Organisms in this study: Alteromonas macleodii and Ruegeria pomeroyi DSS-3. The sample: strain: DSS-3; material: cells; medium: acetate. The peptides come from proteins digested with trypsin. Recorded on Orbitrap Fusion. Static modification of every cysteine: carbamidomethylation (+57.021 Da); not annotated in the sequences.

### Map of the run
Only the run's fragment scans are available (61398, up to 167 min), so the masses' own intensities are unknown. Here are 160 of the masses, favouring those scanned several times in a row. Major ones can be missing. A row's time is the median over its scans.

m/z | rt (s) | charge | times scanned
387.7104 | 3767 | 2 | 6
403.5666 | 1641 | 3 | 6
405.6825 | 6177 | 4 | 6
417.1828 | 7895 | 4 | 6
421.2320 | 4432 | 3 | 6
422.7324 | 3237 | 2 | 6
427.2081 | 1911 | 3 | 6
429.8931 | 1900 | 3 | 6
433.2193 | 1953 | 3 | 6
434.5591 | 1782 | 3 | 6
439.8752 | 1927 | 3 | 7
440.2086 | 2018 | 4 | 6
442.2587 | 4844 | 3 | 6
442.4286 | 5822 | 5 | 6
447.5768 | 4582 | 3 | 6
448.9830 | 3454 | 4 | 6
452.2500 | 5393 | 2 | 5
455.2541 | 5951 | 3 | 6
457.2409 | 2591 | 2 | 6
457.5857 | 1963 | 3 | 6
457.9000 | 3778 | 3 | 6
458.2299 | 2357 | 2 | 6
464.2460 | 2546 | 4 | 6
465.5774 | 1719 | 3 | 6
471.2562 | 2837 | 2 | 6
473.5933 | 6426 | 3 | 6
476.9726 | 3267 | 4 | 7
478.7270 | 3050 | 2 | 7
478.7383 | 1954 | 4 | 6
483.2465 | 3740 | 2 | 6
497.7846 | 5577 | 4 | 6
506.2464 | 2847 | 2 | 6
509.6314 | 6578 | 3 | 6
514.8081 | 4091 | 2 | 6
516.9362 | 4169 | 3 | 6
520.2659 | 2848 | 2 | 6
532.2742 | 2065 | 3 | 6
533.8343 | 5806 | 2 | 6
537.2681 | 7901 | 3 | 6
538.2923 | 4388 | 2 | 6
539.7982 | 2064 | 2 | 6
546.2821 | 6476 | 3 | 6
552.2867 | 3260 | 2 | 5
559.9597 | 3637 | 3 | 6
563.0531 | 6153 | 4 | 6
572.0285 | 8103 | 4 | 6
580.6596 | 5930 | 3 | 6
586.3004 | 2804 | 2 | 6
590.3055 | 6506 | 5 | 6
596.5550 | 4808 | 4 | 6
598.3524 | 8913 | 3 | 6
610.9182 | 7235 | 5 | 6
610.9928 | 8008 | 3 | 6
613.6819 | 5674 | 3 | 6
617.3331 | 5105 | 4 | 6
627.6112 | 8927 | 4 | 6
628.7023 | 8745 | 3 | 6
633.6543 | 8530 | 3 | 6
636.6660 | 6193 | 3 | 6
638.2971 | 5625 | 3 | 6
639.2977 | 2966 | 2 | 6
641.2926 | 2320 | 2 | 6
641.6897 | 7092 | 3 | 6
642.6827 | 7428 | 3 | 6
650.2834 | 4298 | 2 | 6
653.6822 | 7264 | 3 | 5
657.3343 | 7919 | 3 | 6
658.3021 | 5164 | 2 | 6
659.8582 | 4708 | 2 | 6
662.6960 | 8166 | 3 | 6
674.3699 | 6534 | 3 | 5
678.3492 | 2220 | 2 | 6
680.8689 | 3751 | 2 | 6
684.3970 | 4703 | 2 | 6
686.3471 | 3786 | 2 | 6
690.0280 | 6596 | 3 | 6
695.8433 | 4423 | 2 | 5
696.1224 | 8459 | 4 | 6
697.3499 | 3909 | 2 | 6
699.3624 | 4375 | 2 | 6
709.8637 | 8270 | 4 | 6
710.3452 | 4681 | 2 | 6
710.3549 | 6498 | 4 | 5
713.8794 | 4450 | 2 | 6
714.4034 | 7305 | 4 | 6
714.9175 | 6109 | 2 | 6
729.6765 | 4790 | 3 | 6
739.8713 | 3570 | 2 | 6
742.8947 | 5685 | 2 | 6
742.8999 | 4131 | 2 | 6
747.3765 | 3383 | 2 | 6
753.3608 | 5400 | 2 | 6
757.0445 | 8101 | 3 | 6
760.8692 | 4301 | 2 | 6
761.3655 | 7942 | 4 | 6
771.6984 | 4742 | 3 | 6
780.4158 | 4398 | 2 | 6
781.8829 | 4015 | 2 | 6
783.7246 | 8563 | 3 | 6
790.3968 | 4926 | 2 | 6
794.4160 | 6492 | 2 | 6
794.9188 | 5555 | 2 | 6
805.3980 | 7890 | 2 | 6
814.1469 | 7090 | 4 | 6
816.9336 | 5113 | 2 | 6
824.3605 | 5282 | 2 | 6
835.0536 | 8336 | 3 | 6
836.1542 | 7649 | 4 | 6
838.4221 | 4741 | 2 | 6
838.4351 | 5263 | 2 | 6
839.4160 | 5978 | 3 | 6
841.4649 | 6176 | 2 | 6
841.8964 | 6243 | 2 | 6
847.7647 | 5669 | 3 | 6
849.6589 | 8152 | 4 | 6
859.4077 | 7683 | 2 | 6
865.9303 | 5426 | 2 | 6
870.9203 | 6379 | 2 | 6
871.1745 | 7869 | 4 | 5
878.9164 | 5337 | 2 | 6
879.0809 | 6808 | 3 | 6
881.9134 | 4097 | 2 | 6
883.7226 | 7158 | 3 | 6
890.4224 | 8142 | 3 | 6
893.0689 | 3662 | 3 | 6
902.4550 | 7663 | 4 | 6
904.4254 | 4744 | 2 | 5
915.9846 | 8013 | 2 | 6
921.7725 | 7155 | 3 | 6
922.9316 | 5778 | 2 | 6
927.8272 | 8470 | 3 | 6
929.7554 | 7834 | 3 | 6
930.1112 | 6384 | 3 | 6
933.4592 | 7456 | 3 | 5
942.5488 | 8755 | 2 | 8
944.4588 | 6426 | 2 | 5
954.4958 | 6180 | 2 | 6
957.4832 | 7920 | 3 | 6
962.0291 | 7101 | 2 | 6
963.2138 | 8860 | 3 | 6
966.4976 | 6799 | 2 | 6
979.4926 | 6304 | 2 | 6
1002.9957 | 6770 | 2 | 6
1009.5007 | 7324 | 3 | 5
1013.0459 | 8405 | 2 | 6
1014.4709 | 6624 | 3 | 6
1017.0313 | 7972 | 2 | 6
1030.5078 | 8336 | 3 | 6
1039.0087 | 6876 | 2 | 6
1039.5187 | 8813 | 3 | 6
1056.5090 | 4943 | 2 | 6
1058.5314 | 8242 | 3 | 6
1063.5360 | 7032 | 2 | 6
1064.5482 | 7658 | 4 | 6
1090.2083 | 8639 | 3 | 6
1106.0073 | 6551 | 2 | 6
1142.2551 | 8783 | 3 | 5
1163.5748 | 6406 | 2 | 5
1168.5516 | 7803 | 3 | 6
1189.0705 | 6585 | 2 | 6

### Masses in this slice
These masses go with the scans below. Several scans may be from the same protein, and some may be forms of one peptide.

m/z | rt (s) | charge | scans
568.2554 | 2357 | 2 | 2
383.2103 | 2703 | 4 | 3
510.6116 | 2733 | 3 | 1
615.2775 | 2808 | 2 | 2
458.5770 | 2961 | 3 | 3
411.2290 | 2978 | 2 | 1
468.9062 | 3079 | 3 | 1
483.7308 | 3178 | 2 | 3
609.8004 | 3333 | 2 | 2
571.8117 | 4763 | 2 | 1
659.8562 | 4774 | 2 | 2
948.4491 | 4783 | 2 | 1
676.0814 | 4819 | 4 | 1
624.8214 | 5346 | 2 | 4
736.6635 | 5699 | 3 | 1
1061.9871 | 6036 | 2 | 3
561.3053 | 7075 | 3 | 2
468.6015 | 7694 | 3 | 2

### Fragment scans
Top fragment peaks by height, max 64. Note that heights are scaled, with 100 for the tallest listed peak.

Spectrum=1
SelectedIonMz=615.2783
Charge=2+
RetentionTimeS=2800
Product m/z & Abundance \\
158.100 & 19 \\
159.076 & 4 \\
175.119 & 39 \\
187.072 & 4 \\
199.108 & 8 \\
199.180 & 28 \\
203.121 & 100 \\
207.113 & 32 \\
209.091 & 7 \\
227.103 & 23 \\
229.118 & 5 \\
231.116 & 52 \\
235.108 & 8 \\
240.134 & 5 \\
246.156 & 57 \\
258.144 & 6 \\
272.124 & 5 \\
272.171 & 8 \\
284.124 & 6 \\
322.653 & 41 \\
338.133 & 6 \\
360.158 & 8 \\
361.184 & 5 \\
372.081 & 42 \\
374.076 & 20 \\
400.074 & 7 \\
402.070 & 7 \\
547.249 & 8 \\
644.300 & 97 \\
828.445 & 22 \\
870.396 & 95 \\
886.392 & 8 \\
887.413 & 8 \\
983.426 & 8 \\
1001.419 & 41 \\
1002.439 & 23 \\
Candidate: MVEPEPGEDAR - 99%
What each peak is: 159.076 int(GE-CO); 175.119 y1; 187.072 int(GE); 199.108 int(EP-CO); 203.121 a2; 209.091 int(EP-H2O); 227.103 int(EP); 229.118 int(VE); 231.116 b2; 246.156 y2; 284.124 int(EPG); 322.653 y6++; 360.158 b3; 361.184 y3; 547.249 y5; 644.300 y6; 870.396 y8

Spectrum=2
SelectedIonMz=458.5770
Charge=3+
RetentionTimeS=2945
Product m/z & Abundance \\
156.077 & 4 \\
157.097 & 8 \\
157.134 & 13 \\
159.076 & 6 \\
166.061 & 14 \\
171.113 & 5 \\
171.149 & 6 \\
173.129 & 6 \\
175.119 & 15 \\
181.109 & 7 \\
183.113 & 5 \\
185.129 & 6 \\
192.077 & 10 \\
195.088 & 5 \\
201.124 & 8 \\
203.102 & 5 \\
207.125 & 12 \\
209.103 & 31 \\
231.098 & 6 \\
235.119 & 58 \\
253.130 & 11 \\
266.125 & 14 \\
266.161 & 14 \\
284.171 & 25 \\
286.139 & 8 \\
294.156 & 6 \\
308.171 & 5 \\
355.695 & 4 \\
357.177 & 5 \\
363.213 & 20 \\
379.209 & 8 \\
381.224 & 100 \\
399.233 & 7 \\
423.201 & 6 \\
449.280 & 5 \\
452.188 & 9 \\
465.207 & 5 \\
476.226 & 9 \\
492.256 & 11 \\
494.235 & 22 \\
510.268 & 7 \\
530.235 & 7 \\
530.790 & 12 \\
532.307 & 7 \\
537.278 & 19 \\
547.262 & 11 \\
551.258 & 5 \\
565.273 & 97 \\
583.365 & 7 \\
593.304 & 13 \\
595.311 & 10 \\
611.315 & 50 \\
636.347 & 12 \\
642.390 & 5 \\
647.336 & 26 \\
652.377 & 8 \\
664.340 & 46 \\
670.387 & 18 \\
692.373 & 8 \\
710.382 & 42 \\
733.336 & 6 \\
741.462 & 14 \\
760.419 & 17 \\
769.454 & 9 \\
Candidate: AHGIDAVVTEPHK - 99%
What each peak is: 171.113 int(GI); 173.129 int(VT-CO); 181.109 a2; 183.113 int(VT-H2O); 195.088 int(HG); 201.124 int(VT); 203.102 int(TE-CO); 207.125 int(PH-CO); 209.103 b2; 231.098 int(TE); 235.119 int(PH); 266.125 b3; 266.161 y2-H2O; 284.171 y2; 286.139 int(GID); 308.171 int(HGI); 355.695 y6++; 357.177 int(GIDA); 363.213 y3-H2O; 379.209 b4; 381.224 y3; 423.201 int(HGID); 465.207 int(TEPH); 476.226 b5-H2O; 492.256 y4-H2O; 494.235 b5; 510.268 y4; 537.278 a6; 547.262 b6-H2O; 565.273 b6; 593.304 y5-H2O; 611.315 y5; 636.347 a7; 664.340 b7; 692.373 y6-H2O; 710.382 y6

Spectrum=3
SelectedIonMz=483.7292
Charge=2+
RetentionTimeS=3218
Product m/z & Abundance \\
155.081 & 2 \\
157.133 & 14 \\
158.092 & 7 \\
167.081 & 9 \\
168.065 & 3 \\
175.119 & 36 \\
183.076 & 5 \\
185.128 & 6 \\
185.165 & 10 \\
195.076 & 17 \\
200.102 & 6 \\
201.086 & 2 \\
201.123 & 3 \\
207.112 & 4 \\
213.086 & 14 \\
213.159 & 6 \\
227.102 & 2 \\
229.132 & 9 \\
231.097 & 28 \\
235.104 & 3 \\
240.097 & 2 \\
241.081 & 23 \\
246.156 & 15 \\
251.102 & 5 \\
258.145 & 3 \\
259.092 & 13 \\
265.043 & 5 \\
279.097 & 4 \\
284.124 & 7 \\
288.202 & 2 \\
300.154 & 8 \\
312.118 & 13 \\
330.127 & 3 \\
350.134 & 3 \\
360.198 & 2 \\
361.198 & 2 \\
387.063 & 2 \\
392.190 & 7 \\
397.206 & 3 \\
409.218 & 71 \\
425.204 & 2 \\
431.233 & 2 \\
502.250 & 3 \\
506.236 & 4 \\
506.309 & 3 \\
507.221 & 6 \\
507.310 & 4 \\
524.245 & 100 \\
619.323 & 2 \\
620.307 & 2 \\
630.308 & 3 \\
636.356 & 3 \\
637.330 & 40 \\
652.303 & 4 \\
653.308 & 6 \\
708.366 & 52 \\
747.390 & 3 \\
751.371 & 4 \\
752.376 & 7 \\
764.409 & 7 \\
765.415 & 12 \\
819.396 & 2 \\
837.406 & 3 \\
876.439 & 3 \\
Candidate: EEALDYAR - 99%
What each peak is: 157.133 int(AL-CO); 158.092 y1-NH3; 175.119 y1; 183.076 int(EA-H2O); 185.128 int(AL); 201.086 int(EA); 229.132 y2-NH3; 231.097 a2; 241.081 b2-H2O; 246.156 y2; 251.102 int(DY-CO); 259.092 b2; 279.097 int(DY); 300.154 int(ALD); 312.118 b3-H2O; 330.127 b3; 350.134 int(DYA); 392.190 y3-NH3; 409.218 y3; 425.204 b4-H2O; 506.236 y4-H2O; 507.221 y4-NH3; 524.245 y4; 619.323 y5-H2O; 620.307 y5-NH3; 637.330 y5; 708.366 y6; 819.396 y7-H2O; 837.406 y7

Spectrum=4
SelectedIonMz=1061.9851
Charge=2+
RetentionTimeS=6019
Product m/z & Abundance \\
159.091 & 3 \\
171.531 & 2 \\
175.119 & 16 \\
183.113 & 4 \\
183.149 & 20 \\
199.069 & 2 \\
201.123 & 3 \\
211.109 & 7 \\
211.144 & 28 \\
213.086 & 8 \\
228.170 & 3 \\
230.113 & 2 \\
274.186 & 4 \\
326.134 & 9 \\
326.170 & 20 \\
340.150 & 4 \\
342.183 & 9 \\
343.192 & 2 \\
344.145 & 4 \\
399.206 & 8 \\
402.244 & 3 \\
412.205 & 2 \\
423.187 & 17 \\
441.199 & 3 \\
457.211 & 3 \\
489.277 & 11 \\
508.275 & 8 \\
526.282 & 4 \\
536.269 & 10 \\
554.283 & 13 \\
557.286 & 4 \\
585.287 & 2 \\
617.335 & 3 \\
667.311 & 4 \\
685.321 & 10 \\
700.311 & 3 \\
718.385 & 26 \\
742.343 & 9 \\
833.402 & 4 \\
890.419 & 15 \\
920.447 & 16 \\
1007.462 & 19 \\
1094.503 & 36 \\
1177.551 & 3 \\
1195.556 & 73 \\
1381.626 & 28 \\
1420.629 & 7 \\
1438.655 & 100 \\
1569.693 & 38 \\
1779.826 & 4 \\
Candidate: EVDPLMGWTSSSDTQSQVR - 99%
What each peak is: 159.091 W immonium; 175.119 y1; 183.149 int(PL-CO); 201.123 a2; 211.109 b2-H2O; 211.144 int(PL); 213.086 int(DP); 230.113 int(TQ); 274.186 y2; 326.134 b3-H2O; 326.170 int(DPL); 342.183 int(PLM); 344.145 b3; 399.206 int(PLMG); 402.244 y3; 423.187 b4-H2O; 441.199 b4; 457.211 int(DPLM); 489.277 y4; 526.282 a5; 536.269 b5-H2O; 554.283 b5; 585.287 int(PLMGW); 617.335 y5; 667.311 b6-H2O; 685.321 b6; 718.385 y6; 742.343 b7; 833.402 y7; 890.419 y16++; 920.447 y8; 1007.462 y9; 1094.503 y10; 1177.551 y11-H2O; 1195.556 y11; 1381.626 y12; 1420.629 y13-H2O; 1438.655 y13; 1569.693 y14; 1779.826 y16

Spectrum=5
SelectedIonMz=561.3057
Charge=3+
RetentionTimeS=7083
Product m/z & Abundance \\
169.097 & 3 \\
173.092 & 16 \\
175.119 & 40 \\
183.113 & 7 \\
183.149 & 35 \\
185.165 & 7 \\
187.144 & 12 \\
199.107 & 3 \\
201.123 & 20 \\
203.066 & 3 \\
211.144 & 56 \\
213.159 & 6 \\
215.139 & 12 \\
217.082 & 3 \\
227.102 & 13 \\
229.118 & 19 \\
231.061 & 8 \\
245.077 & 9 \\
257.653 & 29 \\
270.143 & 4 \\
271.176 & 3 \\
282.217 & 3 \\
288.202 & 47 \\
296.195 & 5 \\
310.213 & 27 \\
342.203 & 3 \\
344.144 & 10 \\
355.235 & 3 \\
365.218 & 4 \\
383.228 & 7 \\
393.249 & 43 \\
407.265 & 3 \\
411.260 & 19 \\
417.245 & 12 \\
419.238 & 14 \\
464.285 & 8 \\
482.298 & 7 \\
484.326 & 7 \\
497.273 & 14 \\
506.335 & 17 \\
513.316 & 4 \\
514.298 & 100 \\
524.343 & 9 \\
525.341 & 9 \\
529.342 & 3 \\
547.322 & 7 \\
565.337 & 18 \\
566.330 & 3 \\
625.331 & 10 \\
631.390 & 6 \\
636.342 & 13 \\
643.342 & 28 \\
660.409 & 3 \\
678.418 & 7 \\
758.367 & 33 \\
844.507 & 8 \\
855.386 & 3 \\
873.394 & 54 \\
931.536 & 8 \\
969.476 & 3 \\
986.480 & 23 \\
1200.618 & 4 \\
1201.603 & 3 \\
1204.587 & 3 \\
Candidate: TAPLVTILDDEPEIR - 99%
What each peak is: 169.097 int(AP); 173.092 b2; 175.119 y1; 183.113 int(VT-H2O); 183.149 int(PL-CO); 185.165 int(LV-CO); 187.144 int(TI-CO); 199.107 int(EP-CO); 201.123 int(VT); 203.066 int(DD-CO); 211.144 int(PL); 213.159 int(LV); 215.139 int(TI); 217.082 int(DE-CO); 227.102 int(EP); 229.118 int(LD); 231.061 int(DD); 245.077 int(DE); 257.653 y4++; 270.143 b3; 271.176 y2-NH3; 288.202 y2; 310.213 int(PLV); 342.203 int(ILD); 344.144 int(LDD); 355.235 a4; 365.218 b4-H2O; 383.228 b4; 411.260 int(PLVT); 417.245 y3; 464.285 b5-H2O; 482.298 b5; 497.273 y4-NH3; 514.298 y4; 524.343 int(PLVTI); 565.337 b6-H2O; 625.331 y5-H2O; 643.342 y5; 678.418 b7-H2O; 758.367 y6; 855.386 y7-H2O; 873.394 y7; 986.480 y8; 1200.618 y10

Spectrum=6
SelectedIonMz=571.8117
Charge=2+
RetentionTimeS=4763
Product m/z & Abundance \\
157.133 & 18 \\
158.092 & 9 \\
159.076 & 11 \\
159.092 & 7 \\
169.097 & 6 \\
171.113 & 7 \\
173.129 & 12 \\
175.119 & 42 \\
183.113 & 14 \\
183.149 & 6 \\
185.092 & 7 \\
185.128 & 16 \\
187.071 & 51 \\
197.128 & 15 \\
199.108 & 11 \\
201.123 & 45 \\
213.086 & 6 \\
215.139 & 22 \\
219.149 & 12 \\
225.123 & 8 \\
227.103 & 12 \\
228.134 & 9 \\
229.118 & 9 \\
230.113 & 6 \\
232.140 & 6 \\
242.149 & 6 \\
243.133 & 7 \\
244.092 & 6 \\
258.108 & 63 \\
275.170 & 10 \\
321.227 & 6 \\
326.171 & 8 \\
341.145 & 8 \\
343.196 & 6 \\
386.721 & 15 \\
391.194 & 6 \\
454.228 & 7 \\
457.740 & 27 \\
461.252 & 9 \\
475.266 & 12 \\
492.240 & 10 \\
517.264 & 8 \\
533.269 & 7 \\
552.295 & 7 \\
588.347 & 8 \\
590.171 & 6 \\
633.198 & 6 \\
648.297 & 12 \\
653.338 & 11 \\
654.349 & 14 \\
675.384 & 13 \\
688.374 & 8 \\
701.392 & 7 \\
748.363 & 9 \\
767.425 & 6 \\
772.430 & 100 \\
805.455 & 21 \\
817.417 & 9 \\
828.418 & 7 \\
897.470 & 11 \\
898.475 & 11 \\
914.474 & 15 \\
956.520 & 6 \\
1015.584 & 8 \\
Candidate: GEALPSLGSVGR - 99%
What each peak is: 158.092 y1-NH3; 159.076 a2; 175.119 y1; 187.071 b2; 230.113 a3; 232.140 y2; 258.108 b3; 386.721 y8++; 475.266 y5; 588.347 y6; 675.384 y7; 772.430 y8

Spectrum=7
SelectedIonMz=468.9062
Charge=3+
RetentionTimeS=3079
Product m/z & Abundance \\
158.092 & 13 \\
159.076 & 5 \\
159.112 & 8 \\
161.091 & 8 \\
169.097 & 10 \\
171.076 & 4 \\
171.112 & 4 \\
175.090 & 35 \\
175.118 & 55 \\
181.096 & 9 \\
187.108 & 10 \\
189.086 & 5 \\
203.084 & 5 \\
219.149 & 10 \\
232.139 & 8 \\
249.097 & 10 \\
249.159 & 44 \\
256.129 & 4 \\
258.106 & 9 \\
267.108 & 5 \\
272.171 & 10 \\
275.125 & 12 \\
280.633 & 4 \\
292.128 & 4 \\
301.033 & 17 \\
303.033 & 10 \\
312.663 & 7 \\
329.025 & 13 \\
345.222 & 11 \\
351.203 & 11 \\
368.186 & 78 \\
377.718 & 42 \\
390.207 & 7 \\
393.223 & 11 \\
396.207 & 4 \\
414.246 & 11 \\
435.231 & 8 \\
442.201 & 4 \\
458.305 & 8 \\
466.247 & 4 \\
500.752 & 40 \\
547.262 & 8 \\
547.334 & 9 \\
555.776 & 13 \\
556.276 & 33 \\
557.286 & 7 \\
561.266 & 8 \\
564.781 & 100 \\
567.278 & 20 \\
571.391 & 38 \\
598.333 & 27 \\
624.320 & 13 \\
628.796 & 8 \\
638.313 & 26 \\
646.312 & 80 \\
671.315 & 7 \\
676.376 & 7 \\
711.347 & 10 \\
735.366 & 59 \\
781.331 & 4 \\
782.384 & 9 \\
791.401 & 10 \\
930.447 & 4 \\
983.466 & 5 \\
Candidate: IYQMDRPSPAAR - 99%
What each peak is: 158.092 y1-NH3; 169.097 int(PA); 175.118 y1; 249.159 a2; 256.129 int(SPA); 292.128 int(YQ); 377.718 y7++; 414.246 y4; 435.231 y8++; 500.752 y9++; 555.776 y10-H2O++; 564.781 y10++; 598.333 y6; 646.312 y11++; 983.466 y9-NH3

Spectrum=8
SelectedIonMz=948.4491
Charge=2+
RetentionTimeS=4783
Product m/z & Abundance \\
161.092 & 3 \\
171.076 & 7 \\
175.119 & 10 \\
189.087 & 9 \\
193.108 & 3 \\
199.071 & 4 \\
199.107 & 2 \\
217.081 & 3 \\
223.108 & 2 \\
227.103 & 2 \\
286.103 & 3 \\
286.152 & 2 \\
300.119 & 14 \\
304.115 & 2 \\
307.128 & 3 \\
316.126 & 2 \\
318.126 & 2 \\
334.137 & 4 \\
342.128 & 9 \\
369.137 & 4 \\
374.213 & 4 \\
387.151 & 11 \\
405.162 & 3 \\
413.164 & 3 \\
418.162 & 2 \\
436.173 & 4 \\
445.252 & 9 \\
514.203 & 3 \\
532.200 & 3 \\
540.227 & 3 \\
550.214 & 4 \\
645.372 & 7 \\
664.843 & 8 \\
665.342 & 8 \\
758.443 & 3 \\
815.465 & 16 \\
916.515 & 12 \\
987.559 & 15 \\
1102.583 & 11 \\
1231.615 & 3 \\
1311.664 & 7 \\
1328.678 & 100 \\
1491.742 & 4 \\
Candidate: TSESYPEDATGLSIAAQR - 99%
What each peak is: 161.092 a2; 171.076 b2-H2O; 175.119 y1; 189.087 b2; 199.071 int(SE-H2O); 199.107 int(PE-CO); 217.081 int(SE); 227.103 int(PE); 286.103 int(SES-H2O); 286.152 y2-NH3; 300.119 b3-H2O; 304.115 int(SES); 318.126 b3; 342.128 int(PED); 374.213 y3; 387.151 b4-H2O; 405.162 b4; 413.164 int(PEDA); 445.252 y4; 550.214 b5-H2O; 645.372 y6; 664.843 y13++; 665.342 y13++ isotope; 758.443 y7; 815.465 y8; 916.515 y9; 987.559 y10; 1102.583 y11; 1231.615 y12; 1311.664 y13-NH3; 1328.678 y13; 1491.742 y14

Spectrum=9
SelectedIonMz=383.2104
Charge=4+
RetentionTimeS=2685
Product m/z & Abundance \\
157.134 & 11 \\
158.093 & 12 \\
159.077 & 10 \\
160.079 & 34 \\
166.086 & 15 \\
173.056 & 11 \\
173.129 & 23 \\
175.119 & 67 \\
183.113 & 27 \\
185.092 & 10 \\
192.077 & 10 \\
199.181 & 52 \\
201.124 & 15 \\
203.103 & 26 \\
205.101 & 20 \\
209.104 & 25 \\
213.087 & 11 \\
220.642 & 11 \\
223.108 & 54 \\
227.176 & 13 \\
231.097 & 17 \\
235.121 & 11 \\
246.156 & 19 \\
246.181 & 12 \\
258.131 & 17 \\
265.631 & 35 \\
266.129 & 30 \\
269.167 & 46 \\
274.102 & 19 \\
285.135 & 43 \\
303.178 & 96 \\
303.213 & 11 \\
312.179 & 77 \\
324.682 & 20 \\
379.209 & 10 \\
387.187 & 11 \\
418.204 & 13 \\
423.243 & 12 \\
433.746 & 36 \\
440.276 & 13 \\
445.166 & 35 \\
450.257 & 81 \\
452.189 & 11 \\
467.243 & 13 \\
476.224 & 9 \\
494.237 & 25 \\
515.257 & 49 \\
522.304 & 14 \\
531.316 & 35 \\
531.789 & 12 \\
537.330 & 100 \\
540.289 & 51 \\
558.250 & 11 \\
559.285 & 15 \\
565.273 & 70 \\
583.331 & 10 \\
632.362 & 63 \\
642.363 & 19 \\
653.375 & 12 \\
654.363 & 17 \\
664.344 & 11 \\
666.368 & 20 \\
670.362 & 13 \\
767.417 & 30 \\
Compared with scan 2, this peptide measures about 156.10 Da heavier. Recurring here: scan 2's b2, b4, b5, b6 and b7. Moved by the same mass, divided by the ion's charge: that scan's y2 to 440.276 (y3 here), y3 to 537.330 (y4 here), y4 to 666.368 (y5 here), y5 to 767.417 (y6 here), y6++ to 433.746 (y7++ here).
Candidate: AHGIDAVVTEPHKR - 99%
What each peak is: 158.093 y1-NH3; 175.119 y1; 209.104 b2; 220.642 y3++; 269.167 y4++; 303.213 y2; 324.682 y5-H2O++; 379.209 b4; 423.243 y3-NH3; 433.746 y7++; 440.276 y3; 476.224 b5-H2O; 494.237 b5; 537.330 y4; 565.273 b6; 664.344 b7; 666.368 y5; 767.417 y6
Likely co-fragmented peptide: FHCIAPDQR (3+, m/z 381.85): 285.135 b2; 303.178 y2; 418.204 y3; 445.166 b3; 515.257 y4; 558.250 b4

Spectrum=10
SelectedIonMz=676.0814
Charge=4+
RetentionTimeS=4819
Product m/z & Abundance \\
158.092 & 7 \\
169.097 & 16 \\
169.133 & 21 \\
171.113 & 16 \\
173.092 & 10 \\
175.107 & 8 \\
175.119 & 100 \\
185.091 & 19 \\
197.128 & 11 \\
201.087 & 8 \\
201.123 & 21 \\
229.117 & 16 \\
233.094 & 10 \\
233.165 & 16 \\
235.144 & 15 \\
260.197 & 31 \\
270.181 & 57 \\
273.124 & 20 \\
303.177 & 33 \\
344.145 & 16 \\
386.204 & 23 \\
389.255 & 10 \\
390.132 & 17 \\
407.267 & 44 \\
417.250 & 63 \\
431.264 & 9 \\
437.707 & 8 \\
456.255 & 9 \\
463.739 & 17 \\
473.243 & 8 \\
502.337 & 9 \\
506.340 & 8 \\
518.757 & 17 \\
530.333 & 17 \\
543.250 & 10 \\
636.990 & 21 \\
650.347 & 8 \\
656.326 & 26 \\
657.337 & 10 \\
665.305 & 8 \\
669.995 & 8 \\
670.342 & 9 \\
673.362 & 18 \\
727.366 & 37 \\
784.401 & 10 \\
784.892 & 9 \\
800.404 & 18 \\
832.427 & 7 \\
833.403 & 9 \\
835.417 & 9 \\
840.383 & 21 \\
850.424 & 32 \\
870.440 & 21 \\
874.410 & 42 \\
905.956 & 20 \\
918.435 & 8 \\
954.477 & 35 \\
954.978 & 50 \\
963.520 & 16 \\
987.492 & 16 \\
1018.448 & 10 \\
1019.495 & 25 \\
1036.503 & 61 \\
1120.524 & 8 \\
Candidate: TTAEYVEPAATLDEERDQHVASLR - 90%
What each peak is: 158.092 y1-NH3; 175.107 a2; 175.119 y1; 185.091 b2-H2O; 665.305 b6; 670.342 y11++; 784.401 y13++; 870.440 y15++; 905.956 y16++; 954.477 y17++; 954.978 y17++ isotope

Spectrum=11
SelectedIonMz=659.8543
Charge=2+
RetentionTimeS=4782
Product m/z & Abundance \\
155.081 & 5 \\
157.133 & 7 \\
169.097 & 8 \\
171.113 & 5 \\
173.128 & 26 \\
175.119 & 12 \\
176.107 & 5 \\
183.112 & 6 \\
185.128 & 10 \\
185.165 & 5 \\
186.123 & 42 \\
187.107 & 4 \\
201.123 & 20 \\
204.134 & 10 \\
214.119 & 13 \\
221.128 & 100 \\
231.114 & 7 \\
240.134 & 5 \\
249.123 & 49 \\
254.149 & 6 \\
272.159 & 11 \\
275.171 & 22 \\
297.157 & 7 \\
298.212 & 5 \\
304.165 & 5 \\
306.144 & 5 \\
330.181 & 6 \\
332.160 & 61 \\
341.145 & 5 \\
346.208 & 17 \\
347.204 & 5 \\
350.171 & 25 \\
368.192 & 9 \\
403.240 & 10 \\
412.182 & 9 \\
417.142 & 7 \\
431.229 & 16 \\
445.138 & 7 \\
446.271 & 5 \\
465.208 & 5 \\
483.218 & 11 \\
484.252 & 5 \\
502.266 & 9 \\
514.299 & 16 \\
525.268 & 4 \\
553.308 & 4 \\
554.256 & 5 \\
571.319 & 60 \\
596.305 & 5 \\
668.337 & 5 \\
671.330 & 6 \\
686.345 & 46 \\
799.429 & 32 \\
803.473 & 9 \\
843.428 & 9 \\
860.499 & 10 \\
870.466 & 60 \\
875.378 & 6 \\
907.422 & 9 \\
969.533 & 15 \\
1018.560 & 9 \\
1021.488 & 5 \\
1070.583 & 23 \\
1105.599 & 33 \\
Candidate: TFTVAIDGPAAAGK - 99%
What each peak is: 155.081 int(GP); 157.133 int(AI-CO); 169.097 int(PA); 171.113 int(VA); 173.128 int(TV-CO); 183.112 int(TV-H2O); 185.128 int(AI); 186.123 y2-H2O; 187.107 y2-NH3; 201.123 int(TV); 204.134 y2; 221.128 a2; 231.114 b2-H2O; 240.134 int(PAA); 249.123 b2; 254.149 int(TVA-H2O); 272.159 int(TVA); 275.171 y3; 297.157 int(GPAA); 332.160 b3-H2O; 341.145 int(DGPA); 346.208 y4; 350.171 b3; 368.192 int(PAAAG); 431.229 b4-H2O; 502.266 b5-H2O; 514.299 y6; 571.319 y7; 668.337 y8-H2O; 686.345 y8; 799.429 y9; 870.466 y10; 969.533 y11; 1070.583 y12
Likely co-fragmented peptide: NVSGTGPFIVTAR (2+, m/z 659.86): 175.119 y1; 214.119 b2; 347.204 y3; 446.271 y4; 803.473 y7; 860.499 y8; 1018.560 y10; 1105.599 y11

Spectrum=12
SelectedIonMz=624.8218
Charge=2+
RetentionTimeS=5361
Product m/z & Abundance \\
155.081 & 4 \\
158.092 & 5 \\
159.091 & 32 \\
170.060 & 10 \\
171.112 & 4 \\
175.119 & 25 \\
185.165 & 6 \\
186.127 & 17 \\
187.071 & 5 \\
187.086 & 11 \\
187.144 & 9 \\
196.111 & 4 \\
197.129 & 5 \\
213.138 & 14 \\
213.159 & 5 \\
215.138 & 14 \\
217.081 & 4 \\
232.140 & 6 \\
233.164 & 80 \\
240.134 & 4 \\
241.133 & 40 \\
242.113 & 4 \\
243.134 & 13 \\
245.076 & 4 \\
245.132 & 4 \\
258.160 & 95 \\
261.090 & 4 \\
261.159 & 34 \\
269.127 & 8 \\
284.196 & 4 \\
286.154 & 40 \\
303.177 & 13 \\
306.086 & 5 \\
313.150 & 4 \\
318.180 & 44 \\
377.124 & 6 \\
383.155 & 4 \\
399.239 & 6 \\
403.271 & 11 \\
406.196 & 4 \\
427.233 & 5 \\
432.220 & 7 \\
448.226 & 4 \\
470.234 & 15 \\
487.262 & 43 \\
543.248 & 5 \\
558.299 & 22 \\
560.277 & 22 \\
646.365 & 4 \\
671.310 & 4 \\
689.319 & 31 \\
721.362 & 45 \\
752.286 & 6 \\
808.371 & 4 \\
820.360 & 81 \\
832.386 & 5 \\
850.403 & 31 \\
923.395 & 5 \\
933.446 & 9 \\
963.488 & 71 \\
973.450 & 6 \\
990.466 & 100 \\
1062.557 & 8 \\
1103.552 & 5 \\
Candidate: WVLEYAPGSAR - 99%
What each peak is: 158.092 y1-NH3; 159.091 W immonium; 175.119 y1; 242.113 int(PGS); 258.160 a2; 286.154 b2; 313.150 int(APGS); 399.239 b3; 406.196 int(LEY); 470.234 y5-NH3; 487.262 y5; 558.299 y6; 721.362 y7; 832.386 y8-H2O; 850.403 y8; 963.488 y9; 1062.557 y10
Likely co-fragmented peptide: FLGIMEQEAGR (2+, m/z 625.81): 232.140 y2; 261.159 b2; 303.177 y3; 318.180 b3; 432.220 y4; 560.277 y5; 689.319 y6; 820.360 y7; 933.446 y8; 990.466 y9; 1103.552 y10

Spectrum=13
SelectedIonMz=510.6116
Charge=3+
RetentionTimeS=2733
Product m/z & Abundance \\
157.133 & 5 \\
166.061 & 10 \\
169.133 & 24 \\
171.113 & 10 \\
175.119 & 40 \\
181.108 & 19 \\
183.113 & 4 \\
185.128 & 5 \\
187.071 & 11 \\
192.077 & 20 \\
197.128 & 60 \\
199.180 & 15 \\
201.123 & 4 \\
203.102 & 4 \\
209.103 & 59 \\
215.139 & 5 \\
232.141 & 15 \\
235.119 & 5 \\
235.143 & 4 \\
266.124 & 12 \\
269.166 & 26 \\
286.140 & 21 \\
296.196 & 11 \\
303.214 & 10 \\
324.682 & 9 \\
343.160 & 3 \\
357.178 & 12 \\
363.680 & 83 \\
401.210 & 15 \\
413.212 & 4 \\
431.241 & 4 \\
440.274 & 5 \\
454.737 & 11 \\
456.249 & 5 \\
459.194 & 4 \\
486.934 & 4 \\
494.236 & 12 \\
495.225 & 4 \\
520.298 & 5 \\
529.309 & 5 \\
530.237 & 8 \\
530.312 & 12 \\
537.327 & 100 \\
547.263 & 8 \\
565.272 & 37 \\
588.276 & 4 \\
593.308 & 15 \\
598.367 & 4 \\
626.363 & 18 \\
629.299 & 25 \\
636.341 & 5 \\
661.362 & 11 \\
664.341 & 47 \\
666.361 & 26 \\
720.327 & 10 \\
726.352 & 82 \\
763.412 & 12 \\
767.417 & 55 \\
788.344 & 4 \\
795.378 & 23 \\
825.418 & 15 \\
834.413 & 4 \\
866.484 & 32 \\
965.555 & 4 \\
The same neutral mass as scan 9, at another charge. Recurring here: that scan's b7, y1, y2, y3, y4, y4++, y5 and y6.
Candidate: AHGIDAVVTEPHKR - 99%
What each peak is: 171.113 int(GI); 175.119 y1; 181.108 a2; 183.113 int(VT-H2O); 187.071 int(DA); 201.123 int(VT); 209.103 b2; 235.119 int(PH); 266.124 b3; 269.166 y4++; 286.140 int(GID); 303.214 y2; 324.682 y5-H2O++; 357.178 int(GIDA); 440.274 y3; 486.934 y13+++; 494.236 b5; 520.298 y4-NH3; 537.327 y4; 547.263 b6-H2O; 565.272 b6; 661.362 y12++; 664.341 b7; 666.361 y5; 763.412 b8; 767.417 y6; 866.484 y7; 965.555 y8

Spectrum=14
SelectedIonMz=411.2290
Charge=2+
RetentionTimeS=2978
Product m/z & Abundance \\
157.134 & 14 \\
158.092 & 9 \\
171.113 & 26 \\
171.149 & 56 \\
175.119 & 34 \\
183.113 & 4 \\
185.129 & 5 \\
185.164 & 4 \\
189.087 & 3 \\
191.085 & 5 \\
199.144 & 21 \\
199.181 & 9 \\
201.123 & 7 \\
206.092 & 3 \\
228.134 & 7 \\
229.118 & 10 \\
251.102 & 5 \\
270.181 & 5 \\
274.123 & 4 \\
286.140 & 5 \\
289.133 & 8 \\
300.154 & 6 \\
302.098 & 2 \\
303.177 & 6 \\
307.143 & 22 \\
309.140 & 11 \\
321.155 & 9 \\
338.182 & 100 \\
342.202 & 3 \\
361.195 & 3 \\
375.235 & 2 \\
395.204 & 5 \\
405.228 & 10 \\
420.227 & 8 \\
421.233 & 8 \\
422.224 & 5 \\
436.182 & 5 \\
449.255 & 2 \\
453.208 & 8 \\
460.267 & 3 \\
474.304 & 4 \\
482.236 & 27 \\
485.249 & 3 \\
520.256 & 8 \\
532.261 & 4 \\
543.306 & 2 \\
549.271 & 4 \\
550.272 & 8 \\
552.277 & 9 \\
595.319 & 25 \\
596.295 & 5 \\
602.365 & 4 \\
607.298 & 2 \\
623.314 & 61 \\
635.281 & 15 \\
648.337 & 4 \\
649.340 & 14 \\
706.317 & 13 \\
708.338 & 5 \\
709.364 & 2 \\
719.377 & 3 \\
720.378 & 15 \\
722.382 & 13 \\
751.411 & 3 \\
Candidate: VVAVDYR - 99%
What each peak is: 158.092 y1-NH3; 171.113 int(VA); 171.149 a2; 175.119 y1; 199.144 b2; 270.181 b3; 286.140 int(AVD); 321.155 y2-NH3; 338.182 y2; 436.182 y3-NH3; 453.208 y3; 552.277 y4; 623.314 y5; 722.382 y6
Likely co-fragmented peptide: LADDVMR (2+, m/z 410.20): 185.129 b2; 300.154 b3; 405.228 y3; 520.256 y4; 635.281 y5; 706.317 y6

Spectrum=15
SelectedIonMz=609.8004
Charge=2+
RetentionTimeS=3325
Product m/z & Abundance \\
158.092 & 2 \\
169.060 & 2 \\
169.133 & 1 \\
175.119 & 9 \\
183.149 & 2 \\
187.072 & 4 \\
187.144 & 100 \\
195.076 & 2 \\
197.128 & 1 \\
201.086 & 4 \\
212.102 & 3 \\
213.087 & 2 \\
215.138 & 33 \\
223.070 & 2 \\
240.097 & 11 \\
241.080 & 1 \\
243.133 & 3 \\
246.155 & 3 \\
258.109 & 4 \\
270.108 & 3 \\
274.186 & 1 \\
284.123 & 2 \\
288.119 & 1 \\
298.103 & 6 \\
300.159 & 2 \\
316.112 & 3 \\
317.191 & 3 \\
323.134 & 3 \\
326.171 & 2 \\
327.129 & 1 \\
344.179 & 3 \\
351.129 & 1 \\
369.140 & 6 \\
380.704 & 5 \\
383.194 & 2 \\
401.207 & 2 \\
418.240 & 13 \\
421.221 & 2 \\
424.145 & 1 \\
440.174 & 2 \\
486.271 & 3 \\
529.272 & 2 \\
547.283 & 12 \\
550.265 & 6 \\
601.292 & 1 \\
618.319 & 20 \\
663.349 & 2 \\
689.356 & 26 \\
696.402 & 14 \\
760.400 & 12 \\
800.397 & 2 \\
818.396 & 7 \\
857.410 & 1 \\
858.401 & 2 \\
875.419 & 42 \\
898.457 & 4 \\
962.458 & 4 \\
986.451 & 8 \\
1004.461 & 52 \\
Candidate: TLEGEAAETAAR - 99%
What each peak is: 158.092 y1-NH3; 169.060 int(EG-H2O); 175.119 y1; 187.072 int(EG); 187.144 a2; 197.128 b2-H2O; 201.086 int(EA); 215.138 b2; 240.097 int(GEA-H2O); 243.133 int(LE); 246.155 y2; 258.109 int(GEA); 298.103 int(EGE-H2O); 316.112 int(EGE); 317.191 y3; 326.171 b3-H2O; 344.179 b3; 383.194 b4-H2O; 418.240 y4; 529.272 y5-H2O; 547.283 y5; 550.265 y11-H2O++; 618.319 y6; 689.356 y7; 818.396 y8; 857.410 y9-H2O; 858.401 y9-NH3; 875.419 y9; 986.451 y10-H2O; 1004.461 y10

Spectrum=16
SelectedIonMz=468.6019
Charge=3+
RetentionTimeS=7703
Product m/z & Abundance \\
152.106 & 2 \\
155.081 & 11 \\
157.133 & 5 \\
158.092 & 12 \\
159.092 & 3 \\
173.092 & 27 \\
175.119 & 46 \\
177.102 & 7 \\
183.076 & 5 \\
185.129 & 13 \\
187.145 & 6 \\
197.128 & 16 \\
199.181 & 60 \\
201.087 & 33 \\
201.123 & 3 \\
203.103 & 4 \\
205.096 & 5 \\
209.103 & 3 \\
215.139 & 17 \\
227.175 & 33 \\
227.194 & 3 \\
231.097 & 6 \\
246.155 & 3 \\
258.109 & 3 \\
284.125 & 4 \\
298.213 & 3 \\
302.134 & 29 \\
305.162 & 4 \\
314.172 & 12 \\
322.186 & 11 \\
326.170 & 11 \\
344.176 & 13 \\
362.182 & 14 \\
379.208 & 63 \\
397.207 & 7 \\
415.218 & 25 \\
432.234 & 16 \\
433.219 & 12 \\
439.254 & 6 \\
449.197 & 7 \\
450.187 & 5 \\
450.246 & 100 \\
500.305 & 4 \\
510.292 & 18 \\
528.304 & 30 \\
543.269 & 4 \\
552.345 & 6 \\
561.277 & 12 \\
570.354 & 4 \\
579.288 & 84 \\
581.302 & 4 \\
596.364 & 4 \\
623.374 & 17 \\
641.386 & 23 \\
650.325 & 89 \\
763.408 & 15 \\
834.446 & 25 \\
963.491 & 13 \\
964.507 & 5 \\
Candidate: LILTEALAEAGFR - 99%
What each peak is: 157.133 int(AL-CO); 158.092 y1-NH3; 173.092 int(EA-CO); 175.119 y1; 177.102 int(GF-CO); 183.076 int(EA-H2O); 185.129 int(AL); 187.145 int(LT-CO); 197.128 int(LT-H2O); 199.181 a2; 201.087 int(EA); 203.103 int(TE-CO); 205.096 int(GF); 215.139 int(LT); 227.175 b2; 231.097 int(TE); 258.109 int(EAG); 284.125 int(TEA-H2O); 302.134 int(TEA); 305.162 y2-NH3; 314.172 int(EAL); 322.186 y2; 362.182 y3-NH3; 379.208 y3; 415.218 int(LTEA); 432.234 y4-H2O; 433.219 y4-NH3; 450.246 y4; 561.277 y5-H2O; 570.354 b5; 579.288 y5; 623.374 b6-H2O; 641.386 b6; 650.325 y6; 763.408 y7; 834.446 y8; 963.491 y9

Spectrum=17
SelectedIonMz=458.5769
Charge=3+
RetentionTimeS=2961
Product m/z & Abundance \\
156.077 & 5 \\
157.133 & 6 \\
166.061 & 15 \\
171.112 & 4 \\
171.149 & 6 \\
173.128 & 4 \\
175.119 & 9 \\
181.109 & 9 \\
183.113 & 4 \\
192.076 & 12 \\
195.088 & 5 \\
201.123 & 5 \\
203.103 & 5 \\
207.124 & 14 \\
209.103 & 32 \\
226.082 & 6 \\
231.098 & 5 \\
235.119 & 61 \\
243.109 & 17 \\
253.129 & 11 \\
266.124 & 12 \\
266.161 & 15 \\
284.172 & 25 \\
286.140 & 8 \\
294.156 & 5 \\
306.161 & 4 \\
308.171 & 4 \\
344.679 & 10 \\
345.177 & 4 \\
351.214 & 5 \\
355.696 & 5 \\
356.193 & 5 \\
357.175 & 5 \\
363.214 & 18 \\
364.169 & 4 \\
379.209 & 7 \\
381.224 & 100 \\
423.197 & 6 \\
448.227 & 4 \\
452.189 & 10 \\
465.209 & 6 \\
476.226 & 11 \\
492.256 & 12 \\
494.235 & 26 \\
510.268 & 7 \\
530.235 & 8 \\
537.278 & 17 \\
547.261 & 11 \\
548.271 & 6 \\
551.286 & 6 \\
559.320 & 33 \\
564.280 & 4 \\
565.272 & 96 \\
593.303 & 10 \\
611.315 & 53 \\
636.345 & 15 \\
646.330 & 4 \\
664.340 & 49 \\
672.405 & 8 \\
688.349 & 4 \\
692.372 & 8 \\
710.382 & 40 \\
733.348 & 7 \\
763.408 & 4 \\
Same precursor as scan 2 and at about the same time. Recurring here: scan 2's b6, b7, y2, y3, y4, y5, y6 and y6++.
Candidate: AHGIDAVVTEPHK - 99%
What each peak is: 171.112 int(GI); 173.128 int(VT-CO); 181.109 a2; 183.113 int(VT-H2O); 195.088 int(HG); 201.123 int(VT); 203.103 int(TE-CO); 207.124 int(PH-CO); 209.103 b2; 231.098 int(TE); 235.119 int(PH); 266.124 b3; 266.161 y2-H2O; 284.172 y2; 286.140 int(GID); 306.161 y5++; 308.171 int(HGI); 351.214 a4; 355.696 y6++; 357.175 int(GIDA); 363.214 y3-H2O; 379.209 b4; 381.224 y3; 423.197 int(HGID); 465.209 int(TEPH); 476.226 b5-H2O; 492.256 y4-H2O; 494.235 b5; 510.268 y4; 537.278 a6; 547.261 b6-H2O; 565.272 b6; 593.303 y5-H2O; 611.315 y5; 636.345 a7; 646.330 b7-H2O; 664.340 b7; 692.372 y6-H2O; 710.382 y6; 763.408 b8

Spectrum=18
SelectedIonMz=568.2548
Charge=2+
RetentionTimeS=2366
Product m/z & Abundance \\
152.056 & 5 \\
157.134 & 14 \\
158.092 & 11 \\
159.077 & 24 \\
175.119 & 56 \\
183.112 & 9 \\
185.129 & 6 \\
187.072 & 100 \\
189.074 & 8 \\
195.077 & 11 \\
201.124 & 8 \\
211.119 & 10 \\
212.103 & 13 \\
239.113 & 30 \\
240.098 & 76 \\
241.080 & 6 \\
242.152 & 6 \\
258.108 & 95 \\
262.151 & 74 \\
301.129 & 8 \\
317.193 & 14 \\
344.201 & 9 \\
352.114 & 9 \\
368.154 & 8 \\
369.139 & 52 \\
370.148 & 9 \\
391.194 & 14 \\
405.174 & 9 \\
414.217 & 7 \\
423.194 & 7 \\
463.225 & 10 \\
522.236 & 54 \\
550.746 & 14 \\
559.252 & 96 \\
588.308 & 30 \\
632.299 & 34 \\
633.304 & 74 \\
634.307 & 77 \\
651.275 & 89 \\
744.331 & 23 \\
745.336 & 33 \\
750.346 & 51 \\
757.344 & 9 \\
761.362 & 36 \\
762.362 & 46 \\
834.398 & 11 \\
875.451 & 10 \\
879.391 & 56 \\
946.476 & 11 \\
Candidate: QQEVEMESR - 99%
What each peak is: 158.092 y1-NH3; 175.119 y1; 239.113 b2-H2O; 240.098 b2-NH3; 258.108 int(QE); 262.151 y2; 368.154 b3-H2O; 369.139 b3-NH3; 391.194 y3; 522.236 y4; 559.252 precursor-H2O++; 651.275 y5; 750.346 y6; 879.391 y7

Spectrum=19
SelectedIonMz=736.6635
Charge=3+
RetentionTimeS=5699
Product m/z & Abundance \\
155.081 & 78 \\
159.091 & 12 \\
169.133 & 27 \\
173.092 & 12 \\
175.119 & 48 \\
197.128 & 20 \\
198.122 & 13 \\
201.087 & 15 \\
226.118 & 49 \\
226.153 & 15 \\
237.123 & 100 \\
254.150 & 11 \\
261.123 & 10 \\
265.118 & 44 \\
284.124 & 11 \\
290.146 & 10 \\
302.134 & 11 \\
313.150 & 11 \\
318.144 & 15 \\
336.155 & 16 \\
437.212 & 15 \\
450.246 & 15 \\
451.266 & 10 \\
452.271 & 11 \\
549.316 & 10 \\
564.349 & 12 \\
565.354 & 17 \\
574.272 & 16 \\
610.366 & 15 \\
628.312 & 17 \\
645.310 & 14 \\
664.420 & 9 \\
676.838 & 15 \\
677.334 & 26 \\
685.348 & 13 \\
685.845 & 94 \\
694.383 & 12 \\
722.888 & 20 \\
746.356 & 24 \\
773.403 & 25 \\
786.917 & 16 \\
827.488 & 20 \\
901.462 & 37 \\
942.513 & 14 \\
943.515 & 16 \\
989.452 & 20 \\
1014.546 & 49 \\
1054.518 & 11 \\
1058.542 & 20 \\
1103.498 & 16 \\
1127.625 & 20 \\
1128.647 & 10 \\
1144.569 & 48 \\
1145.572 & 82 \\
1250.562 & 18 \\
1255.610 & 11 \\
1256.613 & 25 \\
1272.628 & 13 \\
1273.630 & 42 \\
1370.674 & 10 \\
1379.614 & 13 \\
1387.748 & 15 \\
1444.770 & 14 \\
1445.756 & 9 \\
Candidate: GPVSSGGDTAEFNGWTAHFDR - 99%
What each peak is: 155.081 b2; 159.091 W immonium; 175.119 y1; 226.153 a3; 254.150 b3; 284.124 int(TAE-H2O); 290.146 y2; 302.134 int(TAE); 437.212 y3; 574.272 y4; 645.310 y5; 746.356 y6; 989.452 y8; 1103.498 y9; 1250.562 y10; 1379.614 y11
Likely co-fragmented peptide: TYAETAGAGPYILQSHVQFR (3+, m/z 737.04): 265.118 b2; 336.155 b3; 450.246 y3; 549.316 y4; 773.403 y6; 901.462 y7; 1014.546 y8; 1127.625 y9; 1387.748 y11; 1444.770 y12

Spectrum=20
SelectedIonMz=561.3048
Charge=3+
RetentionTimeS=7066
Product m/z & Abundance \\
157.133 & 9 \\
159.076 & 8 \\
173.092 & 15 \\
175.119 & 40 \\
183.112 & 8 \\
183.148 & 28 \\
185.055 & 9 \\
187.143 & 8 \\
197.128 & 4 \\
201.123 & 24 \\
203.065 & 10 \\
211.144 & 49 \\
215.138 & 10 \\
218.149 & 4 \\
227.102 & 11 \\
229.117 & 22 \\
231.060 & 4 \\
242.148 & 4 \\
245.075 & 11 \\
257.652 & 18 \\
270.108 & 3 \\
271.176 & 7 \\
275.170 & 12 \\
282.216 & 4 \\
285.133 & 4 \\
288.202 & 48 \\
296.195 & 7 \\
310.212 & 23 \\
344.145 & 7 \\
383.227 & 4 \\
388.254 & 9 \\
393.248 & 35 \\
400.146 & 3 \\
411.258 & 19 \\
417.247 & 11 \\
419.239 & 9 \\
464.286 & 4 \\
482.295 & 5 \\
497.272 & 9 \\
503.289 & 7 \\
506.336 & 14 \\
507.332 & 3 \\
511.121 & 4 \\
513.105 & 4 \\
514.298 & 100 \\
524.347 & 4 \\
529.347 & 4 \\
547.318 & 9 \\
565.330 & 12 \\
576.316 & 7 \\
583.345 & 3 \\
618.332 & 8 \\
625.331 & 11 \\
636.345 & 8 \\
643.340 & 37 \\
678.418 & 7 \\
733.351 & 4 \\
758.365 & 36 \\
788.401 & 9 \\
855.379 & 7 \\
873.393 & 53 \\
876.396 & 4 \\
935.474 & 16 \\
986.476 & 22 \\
The same precursor as scan 5 and at about the same time. The peaks in common include scan 5's y2, y3, y4, y4++, y5, y6, y7 and y8.
Candidate: TAPLVTILDDEPEIR - 99%
What each peak is: 173.092 b2; 175.119 y1; 183.112 int(VT-H2O); 183.148 int(PL-CO); 187.143 int(TI-CO); 197.128 int(TI-H2O); 201.123 int(VT); 203.065 int(DD-CO); 211.144 int(PL); 215.138 int(TI); 227.102 int(EP); 229.117 int(LD); 231.060 int(DD); 242.148 a3; 245.075 int(DE); 257.652 y4++; 271.176 y2-NH3; 288.202 y2; 310.212 int(PLV); 344.145 int(LDD); 383.227 b4; 411.258 int(PLVT); 417.247 y3; 464.286 b5-H2O; 482.295 b5; 497.272 y4-NH3; 514.298 y4; 524.347 int(PLVTI); 565.330 b6-H2O; 583.345 b6; 625.331 y5-H2O; 643.340 y5; 678.418 b7-H2O; 758.365 y6; 855.379 y7-H2O; 873.393 y7; 986.476 y8

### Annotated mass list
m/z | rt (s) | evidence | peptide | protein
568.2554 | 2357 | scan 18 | QQEVEMESR | Transcriptional regulator, GntR family (Q5LQE0)
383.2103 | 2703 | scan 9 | AHGIDAVVTEPHKR | NADH-ubiquinone oxidoreductase family protein (Q5LW61)
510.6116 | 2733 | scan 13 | AHGIDAVVTEPHKR | NADH-ubiquinone oxidoreductase family protein (Q5LW61)
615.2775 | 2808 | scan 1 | MVEPEPGEDAR | mutL
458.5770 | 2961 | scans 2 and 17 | AHGIDAVVTEPHK | NADH-ubiquinone oxidoreductase family protein (Q5LW61)
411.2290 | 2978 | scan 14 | VVAVDYR | Lipase, putative (Q5LP48)
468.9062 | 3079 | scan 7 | IYQMDRPSPAAR | mutL
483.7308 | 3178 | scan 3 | EEALDYAR | NADH-ubiquinone oxidoreductase family protein (Q5LW61)
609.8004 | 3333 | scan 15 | TLEGEAAETAAR | cmk
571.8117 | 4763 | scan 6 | GEALPSLGSVGR | mutL
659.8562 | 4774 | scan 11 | TFTVAIDGPAAAGK | cmk
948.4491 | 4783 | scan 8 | TSESYPEDATGLSIAAQR | Lipase, putative (Q5LP48)
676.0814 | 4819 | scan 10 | TTAEYVEPAATLDEERDQHVASLR | Transcriptional regulator, GntR family (Q5LQE0)
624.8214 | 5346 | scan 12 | WVLEYAPGSAR | NADH-ubiquinone oxidoreductase family protein (Q5LW61)
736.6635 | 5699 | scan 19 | GPVSSGGDTAEFNGWTAHFDR | DNA-binding response regulator (Q5LNB4)
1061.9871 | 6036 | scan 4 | EVDPLMGWTSSSDTQSQVR | NADH-ubiquinone oxidoreductase family protein (Q5LW61)
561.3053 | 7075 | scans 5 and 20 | TAPLVTILDDEPEIR | DNA-binding response regulator (Q5LNB4)
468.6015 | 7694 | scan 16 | LILTEALAEAGFR | DNA-binding response regulator (Q5LNB4)

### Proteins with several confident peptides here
- Scans 1, 6 and 7: 3 peptides of DNA mismatch repair protein MutL (mutL, Q5LN50). These scans cover residues 107-118, 373-384 and 406-416 of its 621 residues.
- Scans 2, 3, 4, 9, 12, 13 and 17: 5 peptides of NADH-ubiquinone oxidoreductase family protein (SPO0482, Q5LW61). These scans cover residues 23-52 and 59-80 of its 103 residues.
- Scans 5, 16, 19 and 20: 3 peptides of DNA-binding response regulator (SPO3298, Q5LNB4). These scans cover residues 2-29 and 124-144 of its 235 residues.
- Scans 8 and 14: 2 peptides of Lipase, putative (SPO3002, Q5LP48). These scans cover residues 18-35 and 108-114 of its 307 residues.
- Scans 10 and 18: 2 peptides of Transcriptional regulator, GntR family (SPO2550, Q5LQE0). These scans cover residues 120-143 and 225-233 of its 237 residues.
- Scans 11 and 15: 2 peptides of Cytidylate kinase (cmk, Q5LLM6). These scans cover residues 2-15 and 44-55 of its 205 residues.